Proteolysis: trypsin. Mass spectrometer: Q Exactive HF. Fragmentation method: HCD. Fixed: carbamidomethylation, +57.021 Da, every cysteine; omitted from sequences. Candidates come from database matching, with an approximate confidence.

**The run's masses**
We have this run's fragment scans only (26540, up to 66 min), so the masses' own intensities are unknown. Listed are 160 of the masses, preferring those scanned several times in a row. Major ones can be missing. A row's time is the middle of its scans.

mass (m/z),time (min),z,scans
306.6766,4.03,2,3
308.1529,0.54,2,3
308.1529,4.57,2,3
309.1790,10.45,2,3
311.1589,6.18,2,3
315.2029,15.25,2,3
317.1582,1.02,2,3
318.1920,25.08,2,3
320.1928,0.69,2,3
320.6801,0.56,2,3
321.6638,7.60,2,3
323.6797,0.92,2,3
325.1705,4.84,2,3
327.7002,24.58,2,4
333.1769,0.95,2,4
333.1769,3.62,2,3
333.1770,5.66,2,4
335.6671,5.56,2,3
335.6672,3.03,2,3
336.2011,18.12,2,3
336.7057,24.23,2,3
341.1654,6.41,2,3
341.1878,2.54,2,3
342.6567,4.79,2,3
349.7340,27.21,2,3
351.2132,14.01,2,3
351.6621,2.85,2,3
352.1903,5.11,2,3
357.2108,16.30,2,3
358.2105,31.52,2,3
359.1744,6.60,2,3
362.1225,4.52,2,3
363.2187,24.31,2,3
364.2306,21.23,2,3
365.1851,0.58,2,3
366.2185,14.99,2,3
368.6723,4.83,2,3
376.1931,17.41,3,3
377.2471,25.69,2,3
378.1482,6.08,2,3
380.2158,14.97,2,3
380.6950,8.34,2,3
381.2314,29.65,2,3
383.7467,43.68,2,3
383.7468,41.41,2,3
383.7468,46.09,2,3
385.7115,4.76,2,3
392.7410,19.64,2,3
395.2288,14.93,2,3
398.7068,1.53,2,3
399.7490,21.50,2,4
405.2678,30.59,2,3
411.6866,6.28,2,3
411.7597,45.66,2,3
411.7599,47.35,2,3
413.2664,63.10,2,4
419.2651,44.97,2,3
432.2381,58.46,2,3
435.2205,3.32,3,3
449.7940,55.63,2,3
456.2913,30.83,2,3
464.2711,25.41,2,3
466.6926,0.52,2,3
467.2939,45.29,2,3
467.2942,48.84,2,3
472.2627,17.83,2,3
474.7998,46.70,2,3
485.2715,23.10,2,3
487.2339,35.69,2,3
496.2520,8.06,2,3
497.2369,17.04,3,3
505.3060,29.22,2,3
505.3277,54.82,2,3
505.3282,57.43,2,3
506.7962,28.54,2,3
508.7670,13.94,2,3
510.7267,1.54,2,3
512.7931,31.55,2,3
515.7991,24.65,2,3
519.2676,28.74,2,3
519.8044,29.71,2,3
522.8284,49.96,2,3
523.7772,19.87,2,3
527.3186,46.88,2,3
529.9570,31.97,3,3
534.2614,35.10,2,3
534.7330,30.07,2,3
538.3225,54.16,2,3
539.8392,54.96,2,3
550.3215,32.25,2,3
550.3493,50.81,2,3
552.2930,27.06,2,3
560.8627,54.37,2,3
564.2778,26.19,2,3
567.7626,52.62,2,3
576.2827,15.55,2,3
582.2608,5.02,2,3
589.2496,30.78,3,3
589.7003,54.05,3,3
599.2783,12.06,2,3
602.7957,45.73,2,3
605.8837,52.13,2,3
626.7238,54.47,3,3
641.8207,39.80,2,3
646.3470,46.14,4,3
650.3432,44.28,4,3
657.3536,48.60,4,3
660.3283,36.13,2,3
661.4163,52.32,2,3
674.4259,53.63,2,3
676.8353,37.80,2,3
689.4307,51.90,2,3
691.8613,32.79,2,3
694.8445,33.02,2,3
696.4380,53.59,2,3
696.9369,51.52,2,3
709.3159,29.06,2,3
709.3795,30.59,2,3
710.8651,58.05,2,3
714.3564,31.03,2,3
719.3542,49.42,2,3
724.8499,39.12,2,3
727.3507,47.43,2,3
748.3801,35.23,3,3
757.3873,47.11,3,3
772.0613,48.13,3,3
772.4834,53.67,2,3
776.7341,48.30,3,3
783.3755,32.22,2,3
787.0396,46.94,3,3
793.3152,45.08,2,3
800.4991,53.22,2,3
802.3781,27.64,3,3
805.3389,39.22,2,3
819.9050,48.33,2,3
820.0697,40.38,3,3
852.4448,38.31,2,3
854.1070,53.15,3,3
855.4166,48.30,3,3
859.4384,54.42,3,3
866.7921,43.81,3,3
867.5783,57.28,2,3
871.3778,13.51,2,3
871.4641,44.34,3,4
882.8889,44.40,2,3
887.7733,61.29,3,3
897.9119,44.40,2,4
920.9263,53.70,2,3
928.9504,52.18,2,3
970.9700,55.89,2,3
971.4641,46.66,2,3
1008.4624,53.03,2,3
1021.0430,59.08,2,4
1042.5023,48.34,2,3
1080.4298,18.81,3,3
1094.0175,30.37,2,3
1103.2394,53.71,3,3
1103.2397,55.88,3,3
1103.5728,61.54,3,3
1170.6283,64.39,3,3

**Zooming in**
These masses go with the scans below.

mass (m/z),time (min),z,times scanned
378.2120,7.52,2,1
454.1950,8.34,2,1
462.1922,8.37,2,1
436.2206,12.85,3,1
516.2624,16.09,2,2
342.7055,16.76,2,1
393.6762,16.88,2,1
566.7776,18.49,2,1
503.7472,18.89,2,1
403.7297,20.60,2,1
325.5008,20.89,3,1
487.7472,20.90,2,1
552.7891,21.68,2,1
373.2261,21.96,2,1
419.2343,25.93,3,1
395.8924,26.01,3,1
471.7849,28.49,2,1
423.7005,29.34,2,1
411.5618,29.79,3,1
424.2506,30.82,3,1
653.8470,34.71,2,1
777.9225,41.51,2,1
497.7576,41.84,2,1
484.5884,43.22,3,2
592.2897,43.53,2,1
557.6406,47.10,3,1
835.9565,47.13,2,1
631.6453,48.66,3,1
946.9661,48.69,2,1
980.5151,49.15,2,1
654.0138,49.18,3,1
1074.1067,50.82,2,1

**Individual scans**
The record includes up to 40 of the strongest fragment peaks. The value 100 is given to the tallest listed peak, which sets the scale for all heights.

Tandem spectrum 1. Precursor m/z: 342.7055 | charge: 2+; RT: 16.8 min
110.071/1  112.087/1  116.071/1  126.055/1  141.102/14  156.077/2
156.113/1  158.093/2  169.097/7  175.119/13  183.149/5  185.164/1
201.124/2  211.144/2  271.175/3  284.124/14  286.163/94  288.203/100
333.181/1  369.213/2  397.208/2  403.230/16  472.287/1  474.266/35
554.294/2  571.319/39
Peak annotations: -
Peptide call: no confident match

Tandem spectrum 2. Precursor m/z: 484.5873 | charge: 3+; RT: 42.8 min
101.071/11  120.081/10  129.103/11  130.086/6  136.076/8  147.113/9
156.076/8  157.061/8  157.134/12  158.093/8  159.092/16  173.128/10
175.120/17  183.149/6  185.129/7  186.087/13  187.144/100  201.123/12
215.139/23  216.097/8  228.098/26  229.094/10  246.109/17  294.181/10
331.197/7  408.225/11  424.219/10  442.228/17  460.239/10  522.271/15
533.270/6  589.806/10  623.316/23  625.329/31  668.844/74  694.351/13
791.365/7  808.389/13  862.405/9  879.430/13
Peak annotations: {"y1": 147.113, "y2": 294.181, "y3": 408.225, "y4": 522.271, "y5": 623.316, "y6": 694.351, "y7": 808.389, "y8": 879.430, "b2": 215.139, "b5": 460.239, "y1-H2O": 129.103, "y1-NH3": 130.086, "y7-NH3": 791.365, "y8-NH3": 862.405, "b5-H2O": 442.228, "a2": 187.144, "int AI-CO": 157.134, "int AN-CO": 158.093, "int LS-CO": 173.128, "int AI": 185.129, "int AN": 186.087, "int LS": 201.123, "int TN": 216.097, "int SSA-H2O": 228.098, "int NN": 229.094, "int SSA": 246.109, "imm(F)": 120.081}
Peptide call: TLSSAIANATNNFK
Chance of being right: 99%

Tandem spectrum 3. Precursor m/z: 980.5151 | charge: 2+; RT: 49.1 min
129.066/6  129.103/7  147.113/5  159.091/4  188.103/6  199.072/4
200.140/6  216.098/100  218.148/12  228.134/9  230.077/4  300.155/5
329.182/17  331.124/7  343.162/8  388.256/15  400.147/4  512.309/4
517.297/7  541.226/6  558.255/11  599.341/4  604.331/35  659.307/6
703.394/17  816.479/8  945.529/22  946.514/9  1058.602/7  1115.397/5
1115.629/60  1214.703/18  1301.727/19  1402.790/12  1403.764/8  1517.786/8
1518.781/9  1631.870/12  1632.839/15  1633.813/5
Peak annotations: {"y1": 147.113, "y2": 218.148, "y4": 388.256, "y5": 517.297, "y6": 604.331, "y7": 703.394, "y8": 816.479, "y9": 945.529, "y10": 1058.602, "y11": 1115.629, "y12": 1214.703, "y13": 1301.727, "y14": 1402.790, "y15": 1517.786, "y16": 1631.870, "b2": 216.098, "b3": 329.182, "b5": 558.255, "b6": 659.307, "y1-H2O": 129.103, "y2-H2O": 200.140, "y12-NH3^2+": 599.341, "b2-NH3": 199.072, "b5-NH3": 541.226, "a2": 188.103, "int NI": 228.134, "int ND": 230.077, "int GIE": 300.155, "int NDT": 331.124, "int IND": 343.162, "y15 M+1": 1518.781}
Peptide call: TNINDTSVGIEIVSEGIAK
Chance of being right: 99%

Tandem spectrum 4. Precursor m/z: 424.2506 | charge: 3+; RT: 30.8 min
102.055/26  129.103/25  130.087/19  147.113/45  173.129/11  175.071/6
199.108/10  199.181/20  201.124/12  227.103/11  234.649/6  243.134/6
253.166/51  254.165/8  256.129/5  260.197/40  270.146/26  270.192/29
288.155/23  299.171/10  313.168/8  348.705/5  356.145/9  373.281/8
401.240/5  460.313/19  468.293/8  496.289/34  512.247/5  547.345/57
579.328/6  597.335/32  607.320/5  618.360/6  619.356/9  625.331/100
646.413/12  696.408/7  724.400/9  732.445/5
Peak annotations: {"y1": 147.113, "y2": 260.197, "y3": 373.281, "y4": 460.313, "y5": 547.345, "y6": 646.413, "y10^2+": 579.328, "b2": 270.192, "b4": 496.289, "b5": 625.331, "b5^2+": 313.168, "b6": 724.400, "y1-H2O": 129.103, "y1-NH3": 130.087, "b2-NH3": 253.166, "b5-H2O": 607.320, "a4": 468.293, "a5": 597.335, "a6": 696.408, "int SI-CO": 173.129, "int SS": 175.071, "int PE-CO": 199.108, "int SI": 201.124, "int PE": 227.103, "int SSI-H2O": 270.146, "int SSI": 288.155, "int PEE": 356.145, "int SSII": 401.240, "int RPEE": 512.247, "imm(E)": 102.055}
Peptide call: IRPEEVSSIIK
Chance of being right: 99%

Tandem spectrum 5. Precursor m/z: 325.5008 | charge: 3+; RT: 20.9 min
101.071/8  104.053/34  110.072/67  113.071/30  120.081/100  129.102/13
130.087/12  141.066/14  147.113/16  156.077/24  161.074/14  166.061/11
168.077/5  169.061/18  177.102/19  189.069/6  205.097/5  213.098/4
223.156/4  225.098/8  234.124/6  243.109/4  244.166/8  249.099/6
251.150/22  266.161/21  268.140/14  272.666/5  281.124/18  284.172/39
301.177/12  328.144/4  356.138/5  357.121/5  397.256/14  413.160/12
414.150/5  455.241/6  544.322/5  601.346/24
Peak annotations: {"y1": 147.113, "y2": 284.172, "y3": 397.256, "y4": 544.322, "y4^2+": 272.666, "y5": 601.346, "y5^2+": 301.177, "b3": 243.109, "y1-H2O": 129.102, "y1-NH3": 130.087, "y2-H2O": 266.161, "b2-H2O": 168.077, "b2-NH3": 169.061, "b3-H2O": 225.098, "b4-H2O": 356.138, "b4-NH3": 357.121, "b5-H2O": 413.160, "a1": 101.071, "int GM-CO": 161.074, "int GF-CO": 177.102, "int GM": 189.069, "int GF": 205.097, "int IH-CO": 223.156, "int IH": 251.150, "int GFIH": 455.241, "imm(M)": 104.053, "imm(H)": 110.072, "imm(F)": 120.081}
Peptide call: QGGMGFIHK
Chance of being right: 99%

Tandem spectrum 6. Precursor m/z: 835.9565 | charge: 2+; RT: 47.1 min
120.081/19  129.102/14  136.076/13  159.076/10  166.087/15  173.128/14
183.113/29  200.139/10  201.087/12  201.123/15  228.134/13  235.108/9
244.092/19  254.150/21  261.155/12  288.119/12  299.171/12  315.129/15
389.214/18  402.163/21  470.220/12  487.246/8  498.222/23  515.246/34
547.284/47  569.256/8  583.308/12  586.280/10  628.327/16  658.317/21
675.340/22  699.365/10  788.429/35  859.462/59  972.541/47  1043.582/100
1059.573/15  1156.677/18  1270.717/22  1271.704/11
Peak annotations: {"y2": 261.155, "y4": 389.214, "y6": 547.284, "y7": 675.340, "y8": 788.429, "y9": 859.462, "y10": 972.541, "y11": 1043.582, "y12": 1156.677, "y13": 1270.717, "b2": 201.123, "b5": 515.246, "b6": 628.327, "b7": 699.365, "y1-H2O": 129.102, "y7-NH3": 658.317, "b2-H2O": 183.113, "b3-H2O": 254.150, "b5-NH3": 498.222, "a2": 173.128, "int SA": 159.076, "int NI-CO": 200.139, "int AE": 201.087, "int NI": 228.134, "int EN": 244.092, "int SAE": 288.119, "int NIA": 299.171, "int AEN": 315.129, "int SAEN": 402.163}
Peptide call: ISAENIALALQGTGANK
Chance of being right: 99%

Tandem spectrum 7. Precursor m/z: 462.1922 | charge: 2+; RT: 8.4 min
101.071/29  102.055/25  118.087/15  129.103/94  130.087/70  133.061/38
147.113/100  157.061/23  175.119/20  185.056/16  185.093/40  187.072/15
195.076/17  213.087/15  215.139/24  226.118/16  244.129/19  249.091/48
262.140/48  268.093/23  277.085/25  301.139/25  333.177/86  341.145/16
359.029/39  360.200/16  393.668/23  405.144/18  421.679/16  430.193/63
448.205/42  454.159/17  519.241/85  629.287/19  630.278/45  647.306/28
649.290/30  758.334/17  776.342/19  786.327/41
Peak annotations: {"y1": 147.113, "y2": 262.140, "y3": 333.177, "y4": 448.205, "y5": 519.241, "y6": 647.306, "y7": 776.342, "b2": 277.085, "b3": 405.144, "y1-H2O": 129.103, "y1-NH3": 130.087, "y2-H2O": 244.129, "y4-H2O": 430.193, "y6-H2O": 629.287, "y6-NH3": 630.278, "y7-H2O": 758.334, "b2-CH4SO": 213.087, "b3-CH4SO": 341.145, "a2": 249.091, "int AD": 187.072, "imm(Q)": 101.071, "imm(E)": 102.055}
Peptide call: M[Oxidation]EQADADK
Chance of being right: 99%

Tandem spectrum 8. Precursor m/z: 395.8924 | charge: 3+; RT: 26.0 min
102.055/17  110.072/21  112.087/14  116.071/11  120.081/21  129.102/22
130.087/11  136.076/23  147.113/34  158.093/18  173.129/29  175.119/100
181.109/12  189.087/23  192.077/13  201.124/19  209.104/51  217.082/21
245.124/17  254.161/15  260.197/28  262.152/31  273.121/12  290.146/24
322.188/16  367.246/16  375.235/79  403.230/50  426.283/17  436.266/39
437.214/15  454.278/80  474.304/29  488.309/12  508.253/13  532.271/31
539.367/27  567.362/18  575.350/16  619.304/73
Peak annotations: {"y1": 175.119, "y2": 290.146, "y3": 403.230, "y4": 532.271, "y5": 619.304, "b2": 254.161, "b3": 367.246, "b4": 454.278, "b5": 567.362, "y1-NH3": 158.093, "y2-NH3": 273.121, "b4-H2O": 436.266, "a4": 426.283, "a5": 539.367, "int IS-CO": 173.129, "int SE-CO": 189.087, "int IS": 201.124, "int SE": 217.082, "imm(E)": 102.055, "imm(R-NH3)": 112.087}
Peptide call: RPISISEIDR
Chance of being right: 99%

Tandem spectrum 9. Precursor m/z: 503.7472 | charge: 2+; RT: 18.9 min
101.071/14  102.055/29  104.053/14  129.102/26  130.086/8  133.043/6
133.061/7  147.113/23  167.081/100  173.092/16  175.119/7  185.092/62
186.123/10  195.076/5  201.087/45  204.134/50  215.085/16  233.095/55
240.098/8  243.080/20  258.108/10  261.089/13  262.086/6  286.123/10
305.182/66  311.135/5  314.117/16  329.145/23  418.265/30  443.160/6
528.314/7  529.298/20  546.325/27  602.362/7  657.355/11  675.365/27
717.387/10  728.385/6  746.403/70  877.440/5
Peak annotations: {"y1": 147.113, "y2": 204.134, "y3": 305.182, "y4": 418.265, "y5": 546.325, "y6": 675.365, "y7": 746.403, "y8": 877.440, "b2": 261.089, "y1-H2O": 129.102, "y1-NH3": 130.086, "y2-H2O": 186.123, "y5-H2O": 528.314, "y5-NH3": 529.298, "y6-H2O": 657.355, "b2-H2O": 243.080, "b3-H2O": 314.117, "b4-H2O": 443.160, "a1": 102.055, "a2": 233.095, "int AE-CO": 173.092, "int AE": 201.087, "int EQ-H2O": 240.098, "int EQ": 258.108, "int AEQ-H2O": 311.135, "int AEQ": 329.145, "imm(Q)": 101.071, "imm(M)": 104.053}
Peptide call: EMAEQLTGK
Chance of being right: 99%

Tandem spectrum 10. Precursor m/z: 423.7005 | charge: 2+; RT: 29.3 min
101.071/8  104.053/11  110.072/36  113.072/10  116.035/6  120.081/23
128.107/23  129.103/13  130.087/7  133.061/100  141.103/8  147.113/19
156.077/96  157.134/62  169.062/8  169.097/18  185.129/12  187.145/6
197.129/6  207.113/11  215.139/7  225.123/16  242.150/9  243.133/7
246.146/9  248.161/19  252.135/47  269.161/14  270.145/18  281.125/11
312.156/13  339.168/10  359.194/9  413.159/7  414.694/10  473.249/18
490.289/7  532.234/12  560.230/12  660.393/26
Compared with scan 5, the neutral mass is about 128.09 Da lighter. Moved by the same mass: that scan's y2 to 156.077 (y1 here), y3 to 269.161 (y2 here), y5 to 473.249 (y4 here).
Peak annotations: {"y1": 156.077, "y2": 269.161, "y4": 473.249, "b2-NH3": 169.062, "b5-H2O": 413.159, "b6-H2O": 560.230, "a1": 101.071, "p-H2O^2+": 414.694, "imm(M)": 104.053, "imm(H)": 110.072, "imm(F)": 120.081}
Peptide call: QGGMGFIH
Chance of being right: 70%

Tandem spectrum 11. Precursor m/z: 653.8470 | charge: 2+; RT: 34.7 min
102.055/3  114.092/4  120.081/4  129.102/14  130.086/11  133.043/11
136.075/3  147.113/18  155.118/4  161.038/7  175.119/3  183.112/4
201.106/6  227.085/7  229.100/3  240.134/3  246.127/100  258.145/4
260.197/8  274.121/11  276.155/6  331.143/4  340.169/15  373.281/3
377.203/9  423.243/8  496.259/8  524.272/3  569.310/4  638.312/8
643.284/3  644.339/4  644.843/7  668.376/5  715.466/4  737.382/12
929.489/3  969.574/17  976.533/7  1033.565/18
Peak annotations: {"y1": 147.113, "y2": 260.197, "y3": 373.281, "y7": 715.466, "y10": 976.533, "y11": 1033.565, "b2": 274.121, "b3": 331.143, "y1-H2O": 129.102, "y1-NH3": 130.086, "y8-NH3^2+": 423.243, "y11-CH4SO": 969.574, "a1": 133.043, "a2": 246.127, "p-H2O^2+": 644.843}
Peptide call: CIGGGM[Oxidation]GTALILK
Chance of being right: 99%

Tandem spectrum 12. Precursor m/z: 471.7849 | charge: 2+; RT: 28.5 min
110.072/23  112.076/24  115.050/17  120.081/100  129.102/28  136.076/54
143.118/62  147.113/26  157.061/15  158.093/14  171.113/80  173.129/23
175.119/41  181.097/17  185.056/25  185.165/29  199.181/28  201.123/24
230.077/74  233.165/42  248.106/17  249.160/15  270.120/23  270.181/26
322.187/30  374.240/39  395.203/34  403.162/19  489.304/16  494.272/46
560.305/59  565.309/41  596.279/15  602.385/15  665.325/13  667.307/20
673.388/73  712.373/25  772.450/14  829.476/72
Peak annotations: {"y1": 147.113, "y4": 374.240, "y6": 560.305, "y7": 673.388, "y8": 772.450, "y9": 829.476, "b2": 171.113, "b3": 270.181, "y1-H2O": 129.102, "a2": 143.118, "int DGG": 230.077}
Peptide call: IGVIADGGIK
Chance of being right: 99%

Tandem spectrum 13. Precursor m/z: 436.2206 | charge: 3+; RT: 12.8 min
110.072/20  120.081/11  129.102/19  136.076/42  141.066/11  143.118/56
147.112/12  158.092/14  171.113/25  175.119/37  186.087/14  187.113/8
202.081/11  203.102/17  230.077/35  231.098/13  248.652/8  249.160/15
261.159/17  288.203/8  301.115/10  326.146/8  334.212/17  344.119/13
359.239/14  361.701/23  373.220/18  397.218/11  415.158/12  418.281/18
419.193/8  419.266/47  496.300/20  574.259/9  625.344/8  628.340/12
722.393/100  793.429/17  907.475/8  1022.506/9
Peak annotations: {"y1": 175.119, "y2": 288.203, "y3": 359.239, "y4": 496.300, "y4^2+": 248.652, "y5": 625.344, "y6": 722.393, "y6^2+": 361.701, "y7": 793.429, "y7^2+": 397.218, "y8": 907.475, "y9": 1022.506, "b2": 171.113, "y1-NH3": 158.092, "a2": 143.118, "int AN": 186.087, "int ND-CO": 202.081, "int ND": 230.077, "int AND": 301.115, "int NDN": 344.119, "int ANDN": 415.158, "imm(H)": 110.072}
Peptide call: VANDNAPEHALR
Chance of being right: 99%

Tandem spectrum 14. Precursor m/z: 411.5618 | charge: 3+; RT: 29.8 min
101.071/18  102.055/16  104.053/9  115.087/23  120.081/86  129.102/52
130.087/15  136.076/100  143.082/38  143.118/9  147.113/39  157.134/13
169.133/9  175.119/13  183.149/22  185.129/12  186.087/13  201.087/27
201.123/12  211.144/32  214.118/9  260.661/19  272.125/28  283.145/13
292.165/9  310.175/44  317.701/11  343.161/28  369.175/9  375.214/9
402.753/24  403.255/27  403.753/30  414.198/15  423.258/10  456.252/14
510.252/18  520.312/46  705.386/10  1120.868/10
Peak annotations: {"y1": 147.113, "y2": 310.175, "y3": 423.258, "y4": 520.312, "y4^2+": 260.661, "y6": 705.386, "b2": 143.082, "b3": 214.118, "b4": 343.161, "b5": 414.198, "y1-H2O": 129.102, "y1-NH3": 130.087, "y2-H2O": 292.165, "a2": 115.087, "int AL-CO": 157.134, "int PL-CO": 183.149, "int AL": 185.129, "int GQ": 186.087, "int AE": 201.087, "int PL": 211.144, "int AAE": 272.125, "imm(Q)": 101.071, "imm(E)": 102.055, "imm(Y)": 136.076}
Peptide call: AAAEALGQPLYK at M+1
Chance of being right: 99%

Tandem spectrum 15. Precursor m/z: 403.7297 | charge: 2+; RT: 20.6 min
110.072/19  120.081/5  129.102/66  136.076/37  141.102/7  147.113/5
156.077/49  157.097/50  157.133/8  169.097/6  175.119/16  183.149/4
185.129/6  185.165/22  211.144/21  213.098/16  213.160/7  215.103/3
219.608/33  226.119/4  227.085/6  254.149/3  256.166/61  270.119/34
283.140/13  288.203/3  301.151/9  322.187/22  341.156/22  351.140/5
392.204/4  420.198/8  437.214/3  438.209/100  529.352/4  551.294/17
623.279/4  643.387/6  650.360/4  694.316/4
Peak annotations: {"y1": 156.077, "y2": 213.098, "y3": 270.119, "y4": 341.156, "y5": 438.209, "y5^2+": 219.608, "y6": 551.294, "y7": 650.360, "b2": 157.097, "b3": 256.166, "a2": 129.102, "int PA-CO": 141.102, "int PA": 169.097, "int LP-CO": 183.149, "int VL-CO": 185.165, "int LP": 211.144, "int VL": 213.160, "int PAG": 226.119, "int PAGG": 283.140, "imm(H)": 110.072}
Peptide call: GVVLPAGGH
Chance of being right: 99%

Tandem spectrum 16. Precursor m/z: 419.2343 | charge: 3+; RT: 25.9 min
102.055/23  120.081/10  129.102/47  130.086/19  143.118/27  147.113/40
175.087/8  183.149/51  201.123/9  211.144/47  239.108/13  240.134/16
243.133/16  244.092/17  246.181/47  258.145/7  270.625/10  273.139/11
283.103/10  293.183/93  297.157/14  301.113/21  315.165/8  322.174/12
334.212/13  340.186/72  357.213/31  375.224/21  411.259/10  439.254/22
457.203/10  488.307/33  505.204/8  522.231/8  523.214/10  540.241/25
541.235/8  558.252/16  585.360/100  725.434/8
Peak annotations: {"y1": 147.113, "y2": 246.181, "y3": 375.224, "y4": 488.307, "y5": 585.360, "y5^2+": 293.183, "b2": 258.145, "b5": 558.252, "y1-H2O": 129.102, "y1-NH3": 130.086, "y3-H2O": 357.213, "b2-H2O": 240.134, "b5-H2O": 540.241, "b5-H2O^2+": 270.625, "a1": 102.055, "int LP-CO": 183.149, "int LP": 211.144, "int LE": 243.133, "int NE": 244.092, "int NEG-H2O": 283.103, "int NEG": 301.113, "int PLE-H2O": 322.174, "int PLE": 340.186, "int PLEV": 439.254}
Peptide call: EKNEGLPLEVK
Chance of being right: 99%

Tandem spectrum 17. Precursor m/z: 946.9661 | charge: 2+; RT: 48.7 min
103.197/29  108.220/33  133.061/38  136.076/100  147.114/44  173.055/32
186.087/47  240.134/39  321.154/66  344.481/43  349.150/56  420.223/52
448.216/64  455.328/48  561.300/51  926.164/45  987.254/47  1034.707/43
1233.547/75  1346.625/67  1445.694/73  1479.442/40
Peak annotations: {"y1": 147.114, "y5": 561.300, "y11": 1233.547, "y12": 1346.625, "y13": 1445.694, "b3": 186.087, "b4": 349.150, "b5": 448.216, "a4": 321.154, "a5": 420.223, "imm(Y)": 136.076}
Peptide call: GGAYVVLEAVEDENSNVK
Chance of being right: 90%

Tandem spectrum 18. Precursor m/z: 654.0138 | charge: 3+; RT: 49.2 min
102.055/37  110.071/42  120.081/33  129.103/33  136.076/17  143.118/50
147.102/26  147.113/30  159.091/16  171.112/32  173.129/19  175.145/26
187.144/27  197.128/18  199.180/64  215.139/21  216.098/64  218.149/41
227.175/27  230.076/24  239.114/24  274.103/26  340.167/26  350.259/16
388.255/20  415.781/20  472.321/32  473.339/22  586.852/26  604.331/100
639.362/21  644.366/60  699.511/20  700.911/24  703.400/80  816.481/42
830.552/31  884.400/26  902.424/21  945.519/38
Same neutral mass as scan 3, in a different charge state and at about the same time. Recurring here: that scan's b2, y1, y2, y4, y6, y7, y8 and y9.
Peak annotations: {"y1": 147.113, "y2": 218.149, "y4": 388.255, "y6": 604.331, "y7": 703.400, "y8": 816.481, "y9": 945.519, "b2": 216.098, "b9": 902.424, "y1-H2O": 129.103, "int SEG": 274.103, "imm(E)": 102.055}
Peptide call: TNINDTSVGIEIVSEGIAK
Chance of being right: 99%

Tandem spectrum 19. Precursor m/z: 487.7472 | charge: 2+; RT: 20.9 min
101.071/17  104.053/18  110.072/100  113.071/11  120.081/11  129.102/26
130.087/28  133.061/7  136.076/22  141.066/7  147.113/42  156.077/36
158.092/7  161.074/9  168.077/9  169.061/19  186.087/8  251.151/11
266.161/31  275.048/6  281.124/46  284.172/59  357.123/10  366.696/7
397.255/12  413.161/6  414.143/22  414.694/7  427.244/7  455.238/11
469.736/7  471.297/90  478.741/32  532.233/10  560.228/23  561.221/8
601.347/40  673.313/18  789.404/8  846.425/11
The same neutral mass as scan 5, in a different charge state and at about the same time. Shared peaks include that scan's y1, y2, y3 and y5.
Peak annotations: {"y1": 147.113, "y2": 284.172, "y3": 397.255, "y5": 601.347, "y6^2+": 366.696, "y7": 789.404, "y8": 846.425, "b2": 186.087, "b8^2+": 414.694, "y1-H2O": 129.102, "y1-NH3": 130.087, "y2-H2O": 266.161, "b2-H2O": 168.077, "b2-NH3": 169.061, "b4-NH3": 357.123, "b5-H2O": 413.161, "b5-NH3": 414.143, "b6-H2O": 560.228, "b7-H2O": 673.313, "a1": 101.071, "a2": 158.092, "p-H2O^2+": 478.741, "int IH": 251.151, "int GFIH": 455.238, "imm(M)": 104.053, "imm(H)": 110.072, "imm(F)": 120.081}
Peptide call: QGGMGFIHK
Chance of being right: 99%

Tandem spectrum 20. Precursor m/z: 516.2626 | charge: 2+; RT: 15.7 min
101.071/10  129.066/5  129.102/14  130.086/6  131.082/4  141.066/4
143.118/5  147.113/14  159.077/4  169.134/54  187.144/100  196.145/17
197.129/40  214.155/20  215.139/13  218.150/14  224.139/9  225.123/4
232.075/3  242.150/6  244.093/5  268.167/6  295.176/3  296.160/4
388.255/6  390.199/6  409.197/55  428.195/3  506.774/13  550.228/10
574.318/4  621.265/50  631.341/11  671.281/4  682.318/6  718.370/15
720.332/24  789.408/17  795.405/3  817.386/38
Peak annotations: {"y1": 147.113, "y3": 390.199, "y4": 550.228, "y5": 621.265, "y6": 720.332, "y7": 817.386, "y7^2+": 409.197, "b2": 215.139, "y1-H2O": 129.102, "y1-NH3": 130.086, "b2-H2O": 197.129, "a2": 187.144, "int AC": 232.075, "int NE": 244.093, "int PVA": 268.167, "int PVAC": 428.195, "int PVACNE": 671.281}
Peptide call: TLPVACNEK
Chance of being right: 99%

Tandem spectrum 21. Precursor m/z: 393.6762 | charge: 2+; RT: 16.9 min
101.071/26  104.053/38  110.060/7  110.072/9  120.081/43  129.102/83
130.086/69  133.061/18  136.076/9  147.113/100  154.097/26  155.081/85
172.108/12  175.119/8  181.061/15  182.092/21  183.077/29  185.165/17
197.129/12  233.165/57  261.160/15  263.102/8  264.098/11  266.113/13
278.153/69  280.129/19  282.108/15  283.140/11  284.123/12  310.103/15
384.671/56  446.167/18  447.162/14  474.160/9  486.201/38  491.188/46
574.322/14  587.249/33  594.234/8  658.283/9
Peak annotations: {"y1": 147.113, "y3": 261.160, "y6": 658.283, "y1-H2O": 129.102, "y1-NH3": 130.086, "a1": 101.071, "p-H2O^2+": 384.671, "imm(M)": 104.053, "imm(Y)": 136.076}
Peptide call: QM[Oxidation]SYGGK
Chance of being right: 90%

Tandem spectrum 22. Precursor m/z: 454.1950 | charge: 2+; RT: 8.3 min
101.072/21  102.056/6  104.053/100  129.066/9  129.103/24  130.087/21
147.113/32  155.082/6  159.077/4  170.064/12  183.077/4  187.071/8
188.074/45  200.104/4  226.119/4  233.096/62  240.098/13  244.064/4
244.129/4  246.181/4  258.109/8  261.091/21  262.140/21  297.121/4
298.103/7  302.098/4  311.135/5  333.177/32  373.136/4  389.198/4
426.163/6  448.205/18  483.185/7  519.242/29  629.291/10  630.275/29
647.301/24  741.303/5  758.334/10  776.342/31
Against scan 7, this peptide measures about 15.99 Da lighter. Shared peaks include scan 7's y1, y2, y3, y4, y5, y6 and y7. Shifted by that mass: scan 7's b2 to 261.091.
Peak annotations: {"y1": 147.113, "y2": 262.140, "y3": 333.177, "y4": 448.205, "y5": 519.242, "y6": 647.301, "y7": 776.342, "b2": 261.091, "y1-H2O": 129.103, "y1-NH3": 130.087, "y2-H2O": 244.129, "y6-H2O": 629.291, "y6-NH3": 630.275, "y7-H2O": 758.334, "a2": 233.096, "int AD-CO": 159.077, "int AD": 187.071, "int QA": 200.104, "int EQ-H2O": 240.098, "int EQ": 258.109, "int DAD": 302.098, "int ADAD": 373.136, "imm(Q)": 101.072, "imm(E)": 102.056, "imm(M)": 104.053}
Peptide call: MEQADADK
Chance of being right: 99%

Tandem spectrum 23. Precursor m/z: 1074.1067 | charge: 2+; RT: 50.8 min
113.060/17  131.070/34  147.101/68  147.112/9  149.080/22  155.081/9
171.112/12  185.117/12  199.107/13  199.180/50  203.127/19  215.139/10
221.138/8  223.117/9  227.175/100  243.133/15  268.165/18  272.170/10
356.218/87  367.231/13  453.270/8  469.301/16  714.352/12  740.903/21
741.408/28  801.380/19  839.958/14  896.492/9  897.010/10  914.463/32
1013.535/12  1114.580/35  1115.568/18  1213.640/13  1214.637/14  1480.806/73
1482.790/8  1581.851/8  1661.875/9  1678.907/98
Peak annotations: {"y2": 272.170, "y6": 714.352, "y7": 801.380, "y8": 914.463, "y9": 1013.535, "y10": 1114.580, "y11": 1213.640, "y14": 1480.806, "y14^2+": 740.903, "y15": 1581.851, "y16": 1678.907, "y16^2+": 839.958, "y17^2+": 896.492, "b2": 227.175, "b3": 356.218, "b4": 469.301, "y16-NH3": 1661.875, "a2": 199.180, "int PG": 155.081, "int GL": 171.112, "int PT": 199.107, "int LE-CO": 215.139, "int LE": 243.133, "int PGL": 268.165, "int PGLV": 367.231, "int LELP": 453.270, "y14^2+ M+1": 741.408, "y11 M+1": 1214.637}
Peptide call: LLELPTPGLVTVLSEANQPR
Chance of being right: 99%

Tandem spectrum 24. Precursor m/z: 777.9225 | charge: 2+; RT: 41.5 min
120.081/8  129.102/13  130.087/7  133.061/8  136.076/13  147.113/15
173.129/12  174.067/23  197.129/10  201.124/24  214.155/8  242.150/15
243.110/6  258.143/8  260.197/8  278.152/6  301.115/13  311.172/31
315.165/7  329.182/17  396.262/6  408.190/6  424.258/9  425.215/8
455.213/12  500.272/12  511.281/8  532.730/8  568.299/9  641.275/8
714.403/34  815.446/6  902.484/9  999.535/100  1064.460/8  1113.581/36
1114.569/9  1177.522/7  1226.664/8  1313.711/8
Peak annotations: {"y1": 147.113, "y2": 260.197, "y6": 714.403, "y7": 815.446, "y8": 902.484, "y9": 999.535, "y9^2+": 500.272, "y10": 1113.581, "y11": 1226.664, "b3": 242.150, "b4": 329.182, "y1-H2O": 129.102, "y1-NH3": 130.087, "b4-H2O": 311.172, "b5-H2O": 424.258, "a3": 214.155, "int IS-CO": 173.129, "int IS": 201.124, "int GIS": 258.143, "int SLN": 315.165, "int PEEV": 455.213, "int PEEVL": 568.299, "int PSTPEE": 641.275}
Peptide call: AGISLNPSTPEEVLK
Chance of being right: 99%

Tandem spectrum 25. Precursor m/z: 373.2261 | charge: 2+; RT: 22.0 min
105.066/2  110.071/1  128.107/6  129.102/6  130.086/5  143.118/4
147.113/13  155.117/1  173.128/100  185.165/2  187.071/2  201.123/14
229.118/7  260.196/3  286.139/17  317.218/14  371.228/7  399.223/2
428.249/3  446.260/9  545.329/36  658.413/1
Peak annotations: {"y1": 147.113, "y2": 260.196, "y3": 317.218, "y4": 446.260, "y5": 545.329, "y6": 658.413, "b2": 201.123, "y1-H2O": 129.102, "y1-NH3": 130.086, "y4-H2O": 428.249, "a2": 173.128, "int EG": 187.071, "int VE": 229.118, "int VEG": 286.139, "int IVEG": 399.223}
Peptide call: SIVEGIK
Chance of being right: 99%

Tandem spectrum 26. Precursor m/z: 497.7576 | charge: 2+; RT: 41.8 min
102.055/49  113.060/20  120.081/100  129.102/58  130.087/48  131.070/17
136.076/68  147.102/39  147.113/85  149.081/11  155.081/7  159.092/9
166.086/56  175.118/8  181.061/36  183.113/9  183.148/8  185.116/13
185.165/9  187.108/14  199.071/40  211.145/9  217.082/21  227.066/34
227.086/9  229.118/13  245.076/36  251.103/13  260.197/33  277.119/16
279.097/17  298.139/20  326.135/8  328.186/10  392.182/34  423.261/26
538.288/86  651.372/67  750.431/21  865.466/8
Peak annotations: {"y1": 147.113, "y2": 260.197, "y3": 423.261, "y4": 538.288, "y5": 651.372, "y7": 865.466, "b2": 245.076, "y1-H2O": 129.102, "y1-NH3": 130.087, "b2-H2O": 227.066, "b3-H2O": 326.135, "a1": 102.055, "a2": 217.082, "int ID": 229.118, "int DY-CO": 251.103, "int DY": 279.097, "int DVI": 328.186, "int IDY": 392.182, "imm(Y)": 136.076}
Peptide call: EDVIDYLK
Chance of being right: 99%

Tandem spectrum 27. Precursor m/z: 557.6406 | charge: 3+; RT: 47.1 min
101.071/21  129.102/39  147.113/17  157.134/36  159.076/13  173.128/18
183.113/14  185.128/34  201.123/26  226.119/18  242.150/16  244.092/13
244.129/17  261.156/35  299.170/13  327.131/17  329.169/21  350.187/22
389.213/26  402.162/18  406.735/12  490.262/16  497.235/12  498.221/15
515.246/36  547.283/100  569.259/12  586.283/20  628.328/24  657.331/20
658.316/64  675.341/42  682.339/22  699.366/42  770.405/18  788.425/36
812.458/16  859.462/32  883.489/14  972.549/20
The same neutral mass as scan 6, at another charge and at about the same time. The peaks in common include that scan's b7, y2, y4, y6, y7, y8, y9 and y10.
Peak annotations: {"y1": 147.113, "y2": 261.156, "y4": 389.213, "y5": 490.262, "y6": 547.283, "y7": 675.341, "y8": 788.425, "y9": 859.462, "y10": 972.549, "b2": 201.123, "b5": 515.246, "b6": 628.328, "b7": 699.366, "b8": 812.458, "b9": 883.489, "y1-H2O": 129.102, "y2-NH3": 244.129, "y7-H2O": 657.331, "y7-NH3": 658.316, "y7-H2O^2+": 329.169, "b2-H2O": 183.113, "b5-H2O": 497.235, "b5-NH3": 498.221, "b7-NH3": 682.339, "a2": 173.128, "int IA-CO": 157.134, "int SA": 159.076, "int IA": 185.128, "int LQ": 242.150, "int EN": 244.092, "int NIA": 299.170, "int SAEN": 402.162, "imm(Q)": 101.071}
Peptide call: ISAENIALALQGTGANK
Chance of being right: 99%

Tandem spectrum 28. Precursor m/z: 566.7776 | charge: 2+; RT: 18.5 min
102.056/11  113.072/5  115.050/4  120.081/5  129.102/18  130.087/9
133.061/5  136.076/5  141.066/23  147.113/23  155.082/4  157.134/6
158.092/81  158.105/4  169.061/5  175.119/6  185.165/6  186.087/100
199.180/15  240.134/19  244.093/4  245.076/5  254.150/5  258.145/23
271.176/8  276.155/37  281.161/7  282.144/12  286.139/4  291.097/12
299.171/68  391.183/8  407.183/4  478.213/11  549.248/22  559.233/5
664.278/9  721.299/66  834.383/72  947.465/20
Peak annotations: {"y1": 147.113, "y2": 276.155, "y3": 391.183, "y4": 478.213, "y5": 549.248, "y6": 664.278, "y7": 721.299, "y8": 834.383, "y9": 947.465, "b2": 186.087, "b3": 299.171, "y1-H2O": 129.102, "y1-NH3": 130.087, "y2-H2O": 258.145, "b2-NH3": 169.061, "b3-H2O": 281.161, "b3-NH3": 282.144, "a2": 158.092, "a3": 271.176, "int GDA": 244.093, "int DE": 245.076, "int IGD": 286.139, "imm(E)": 102.056}
Peptide call: NAIIGDASDEK
Chance of being right: 99%

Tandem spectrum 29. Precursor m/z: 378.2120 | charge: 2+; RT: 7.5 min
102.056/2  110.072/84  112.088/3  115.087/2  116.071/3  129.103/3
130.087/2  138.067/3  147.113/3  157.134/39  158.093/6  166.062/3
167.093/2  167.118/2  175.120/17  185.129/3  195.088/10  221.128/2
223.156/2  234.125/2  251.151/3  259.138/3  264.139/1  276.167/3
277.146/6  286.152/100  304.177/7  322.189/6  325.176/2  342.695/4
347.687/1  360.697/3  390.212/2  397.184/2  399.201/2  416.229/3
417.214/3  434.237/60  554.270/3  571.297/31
Peak annotations: {"y1": 175.120, "y2": 276.167, "y4": 434.237, "y5": 571.297, "y5^2+": 286.152, "y6^2+": 342.695, "b2": 185.129, "b3": 322.189, "y1-NH3": 158.093, "y2-NH3": 259.138, "y4-H2O": 416.229, "y4-NH3": 417.214, "y5-NH3": 554.270, "y5-H2O^2+": 277.146, "b2-H2O": 167.118, "b3-H2O": 304.177, "a2": 157.134, "int HG-CO": 167.093, "int HG": 195.088, "int IH-CO": 223.156, "int IH": 251.151, "int HGTT": 397.184, "imm(H)": 110.072, "imm(R-NH3)": 112.088}
Peptide call: AIHGTTR
Chance of being right: 95%

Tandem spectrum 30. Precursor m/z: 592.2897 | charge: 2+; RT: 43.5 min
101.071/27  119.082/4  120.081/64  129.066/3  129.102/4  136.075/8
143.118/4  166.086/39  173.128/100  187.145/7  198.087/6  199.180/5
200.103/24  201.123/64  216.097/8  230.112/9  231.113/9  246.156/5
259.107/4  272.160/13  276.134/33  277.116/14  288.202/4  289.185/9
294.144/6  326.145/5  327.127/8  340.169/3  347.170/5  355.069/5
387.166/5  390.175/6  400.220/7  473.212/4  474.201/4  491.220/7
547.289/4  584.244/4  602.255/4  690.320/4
Peak annotations: {"y1": 166.086, "y2": 294.144, "b2": 201.123, "b3": 272.160, "b4": 400.220, "b5": 547.289, "y2-H2O": 276.134, "y2-NH3": 277.116, "y4-H2O": 491.220, "a2": 173.128, "int NT-H2O": 198.087, "int AQ": 200.103, "int NT": 216.097, "int TQ": 230.112, "int AQF": 347.170, "int FQN": 390.175, "imm(Q)": 101.071, "imm(F)": 120.081}
Peptide call: SLAQFQNTQF
Chance of being right: 99%

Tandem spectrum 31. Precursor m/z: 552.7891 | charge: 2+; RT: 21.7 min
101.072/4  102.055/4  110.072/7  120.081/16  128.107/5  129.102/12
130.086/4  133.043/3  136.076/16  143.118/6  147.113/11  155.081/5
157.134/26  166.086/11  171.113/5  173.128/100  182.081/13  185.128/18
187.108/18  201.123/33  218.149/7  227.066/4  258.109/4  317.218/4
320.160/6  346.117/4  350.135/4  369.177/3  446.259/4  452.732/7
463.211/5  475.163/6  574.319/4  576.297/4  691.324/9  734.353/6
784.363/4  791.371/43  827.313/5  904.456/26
Peak annotations: {"y1": 147.113, "y2": 218.149, "y3": 317.218, "y4": 446.259, "y5": 574.319, "y6": 734.353, "y7": 791.371, "y8": 904.456, "y8^2+": 452.732, "b2": 201.123, "y1-H2O": 129.102, "y1-NH3": 130.086, "a2": 173.128, "int IG-CO": 143.118, "int IG": 171.113, "int QE": 258.109, "int GCQ": 346.117, "int GCQE": 475.163, "imm(Q)": 101.072, "imm(E)": 102.055, "imm(C(cam))": 133.043}
Peptide call: SIIGCQEVAK
Chance of being right: 99%

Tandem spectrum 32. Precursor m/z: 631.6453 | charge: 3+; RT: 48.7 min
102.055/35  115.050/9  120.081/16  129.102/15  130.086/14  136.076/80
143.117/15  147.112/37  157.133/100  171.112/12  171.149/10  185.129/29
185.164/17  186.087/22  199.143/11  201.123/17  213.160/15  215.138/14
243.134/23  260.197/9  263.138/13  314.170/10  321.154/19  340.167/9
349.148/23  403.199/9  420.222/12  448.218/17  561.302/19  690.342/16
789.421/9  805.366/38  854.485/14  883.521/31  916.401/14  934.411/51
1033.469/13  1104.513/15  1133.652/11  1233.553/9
The same neutral mass as scan 17, in a different charge state and at about the same time. Shared peaks include scan 17's b3, b4, b5, y1, y5 and y11.
Peak annotations: {"y1": 147.112, "y5": 561.302, "y6": 690.342, "y7": 805.366, "y8": 934.411, "y9": 1033.469, "y10": 1104.513, "y11": 1233.553, "b2": 115.050, "b3": 186.087, "b4": 349.148, "b5": 448.218, "b8": 789.421, "y1-H2O": 129.102, "y1-NH3": 130.086, "y8-H2O": 916.401, "a4": 321.154, "a5": 420.222, "int AV-CO": 143.117, "int AV": 171.112, "int VV-CO": 171.149, "int VL-CO": 185.164, "int VV": 199.143, "int VL": 213.160, "int LE-CO": 215.138, "int LE": 243.134, "int YV": 263.138, "int LEA": 314.170, "imm(E)": 102.055, "imm(Y)": 136.076}
Peptide call: GGAYVVLEAVEDENSNVK
Chance of being right: 99%

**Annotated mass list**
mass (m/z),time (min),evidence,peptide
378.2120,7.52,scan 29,AIHGTTR
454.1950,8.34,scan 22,MEQADADK
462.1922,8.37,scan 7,M[Oxidation]EQADADK
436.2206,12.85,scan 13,VANDNAPEHALR
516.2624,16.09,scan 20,TLPVACNEK
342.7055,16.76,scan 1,not assigned
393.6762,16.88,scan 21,QM[Oxidation]SYGGK
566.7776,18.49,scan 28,NAIIGDASDEK
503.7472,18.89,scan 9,EMAEQLTGK
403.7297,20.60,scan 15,GVVLPAGGH
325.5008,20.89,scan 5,QGGMGFIHK
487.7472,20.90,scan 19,QGGMGFIHK
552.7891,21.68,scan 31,SIIGCQEVAK
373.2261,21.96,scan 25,SIVEGIK
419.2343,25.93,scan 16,EKNEGLPLEVK
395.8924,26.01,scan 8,RPISISEIDR
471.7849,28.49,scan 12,IGVIADGGIK
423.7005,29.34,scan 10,QGGMGFIH (uncertain)
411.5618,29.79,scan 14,AAAEALGQPLYK at M+1
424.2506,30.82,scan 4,IRPEEVSSIIK
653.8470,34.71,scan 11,CIGGGM[Oxidation]GTALILK
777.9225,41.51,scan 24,AGISLNPSTPEEVLK
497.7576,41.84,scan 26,EDVIDYLK
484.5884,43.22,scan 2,TLSSAIANATNNFK
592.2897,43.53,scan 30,SLAQFQNTQF
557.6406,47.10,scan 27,ISAENIALALQGTGANK
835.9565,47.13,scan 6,ISAENIALALQGTGANK
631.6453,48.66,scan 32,GGAYVVLEAVEDENSNVK
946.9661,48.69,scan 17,GGAYVVLEAVEDENSNVK
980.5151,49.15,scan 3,TNINDTSVGIEIVSEGIAK
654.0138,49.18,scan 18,TNINDTSVGIEIVSEGIAK
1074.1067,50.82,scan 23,LLELPTPGLVTVLSEANQPR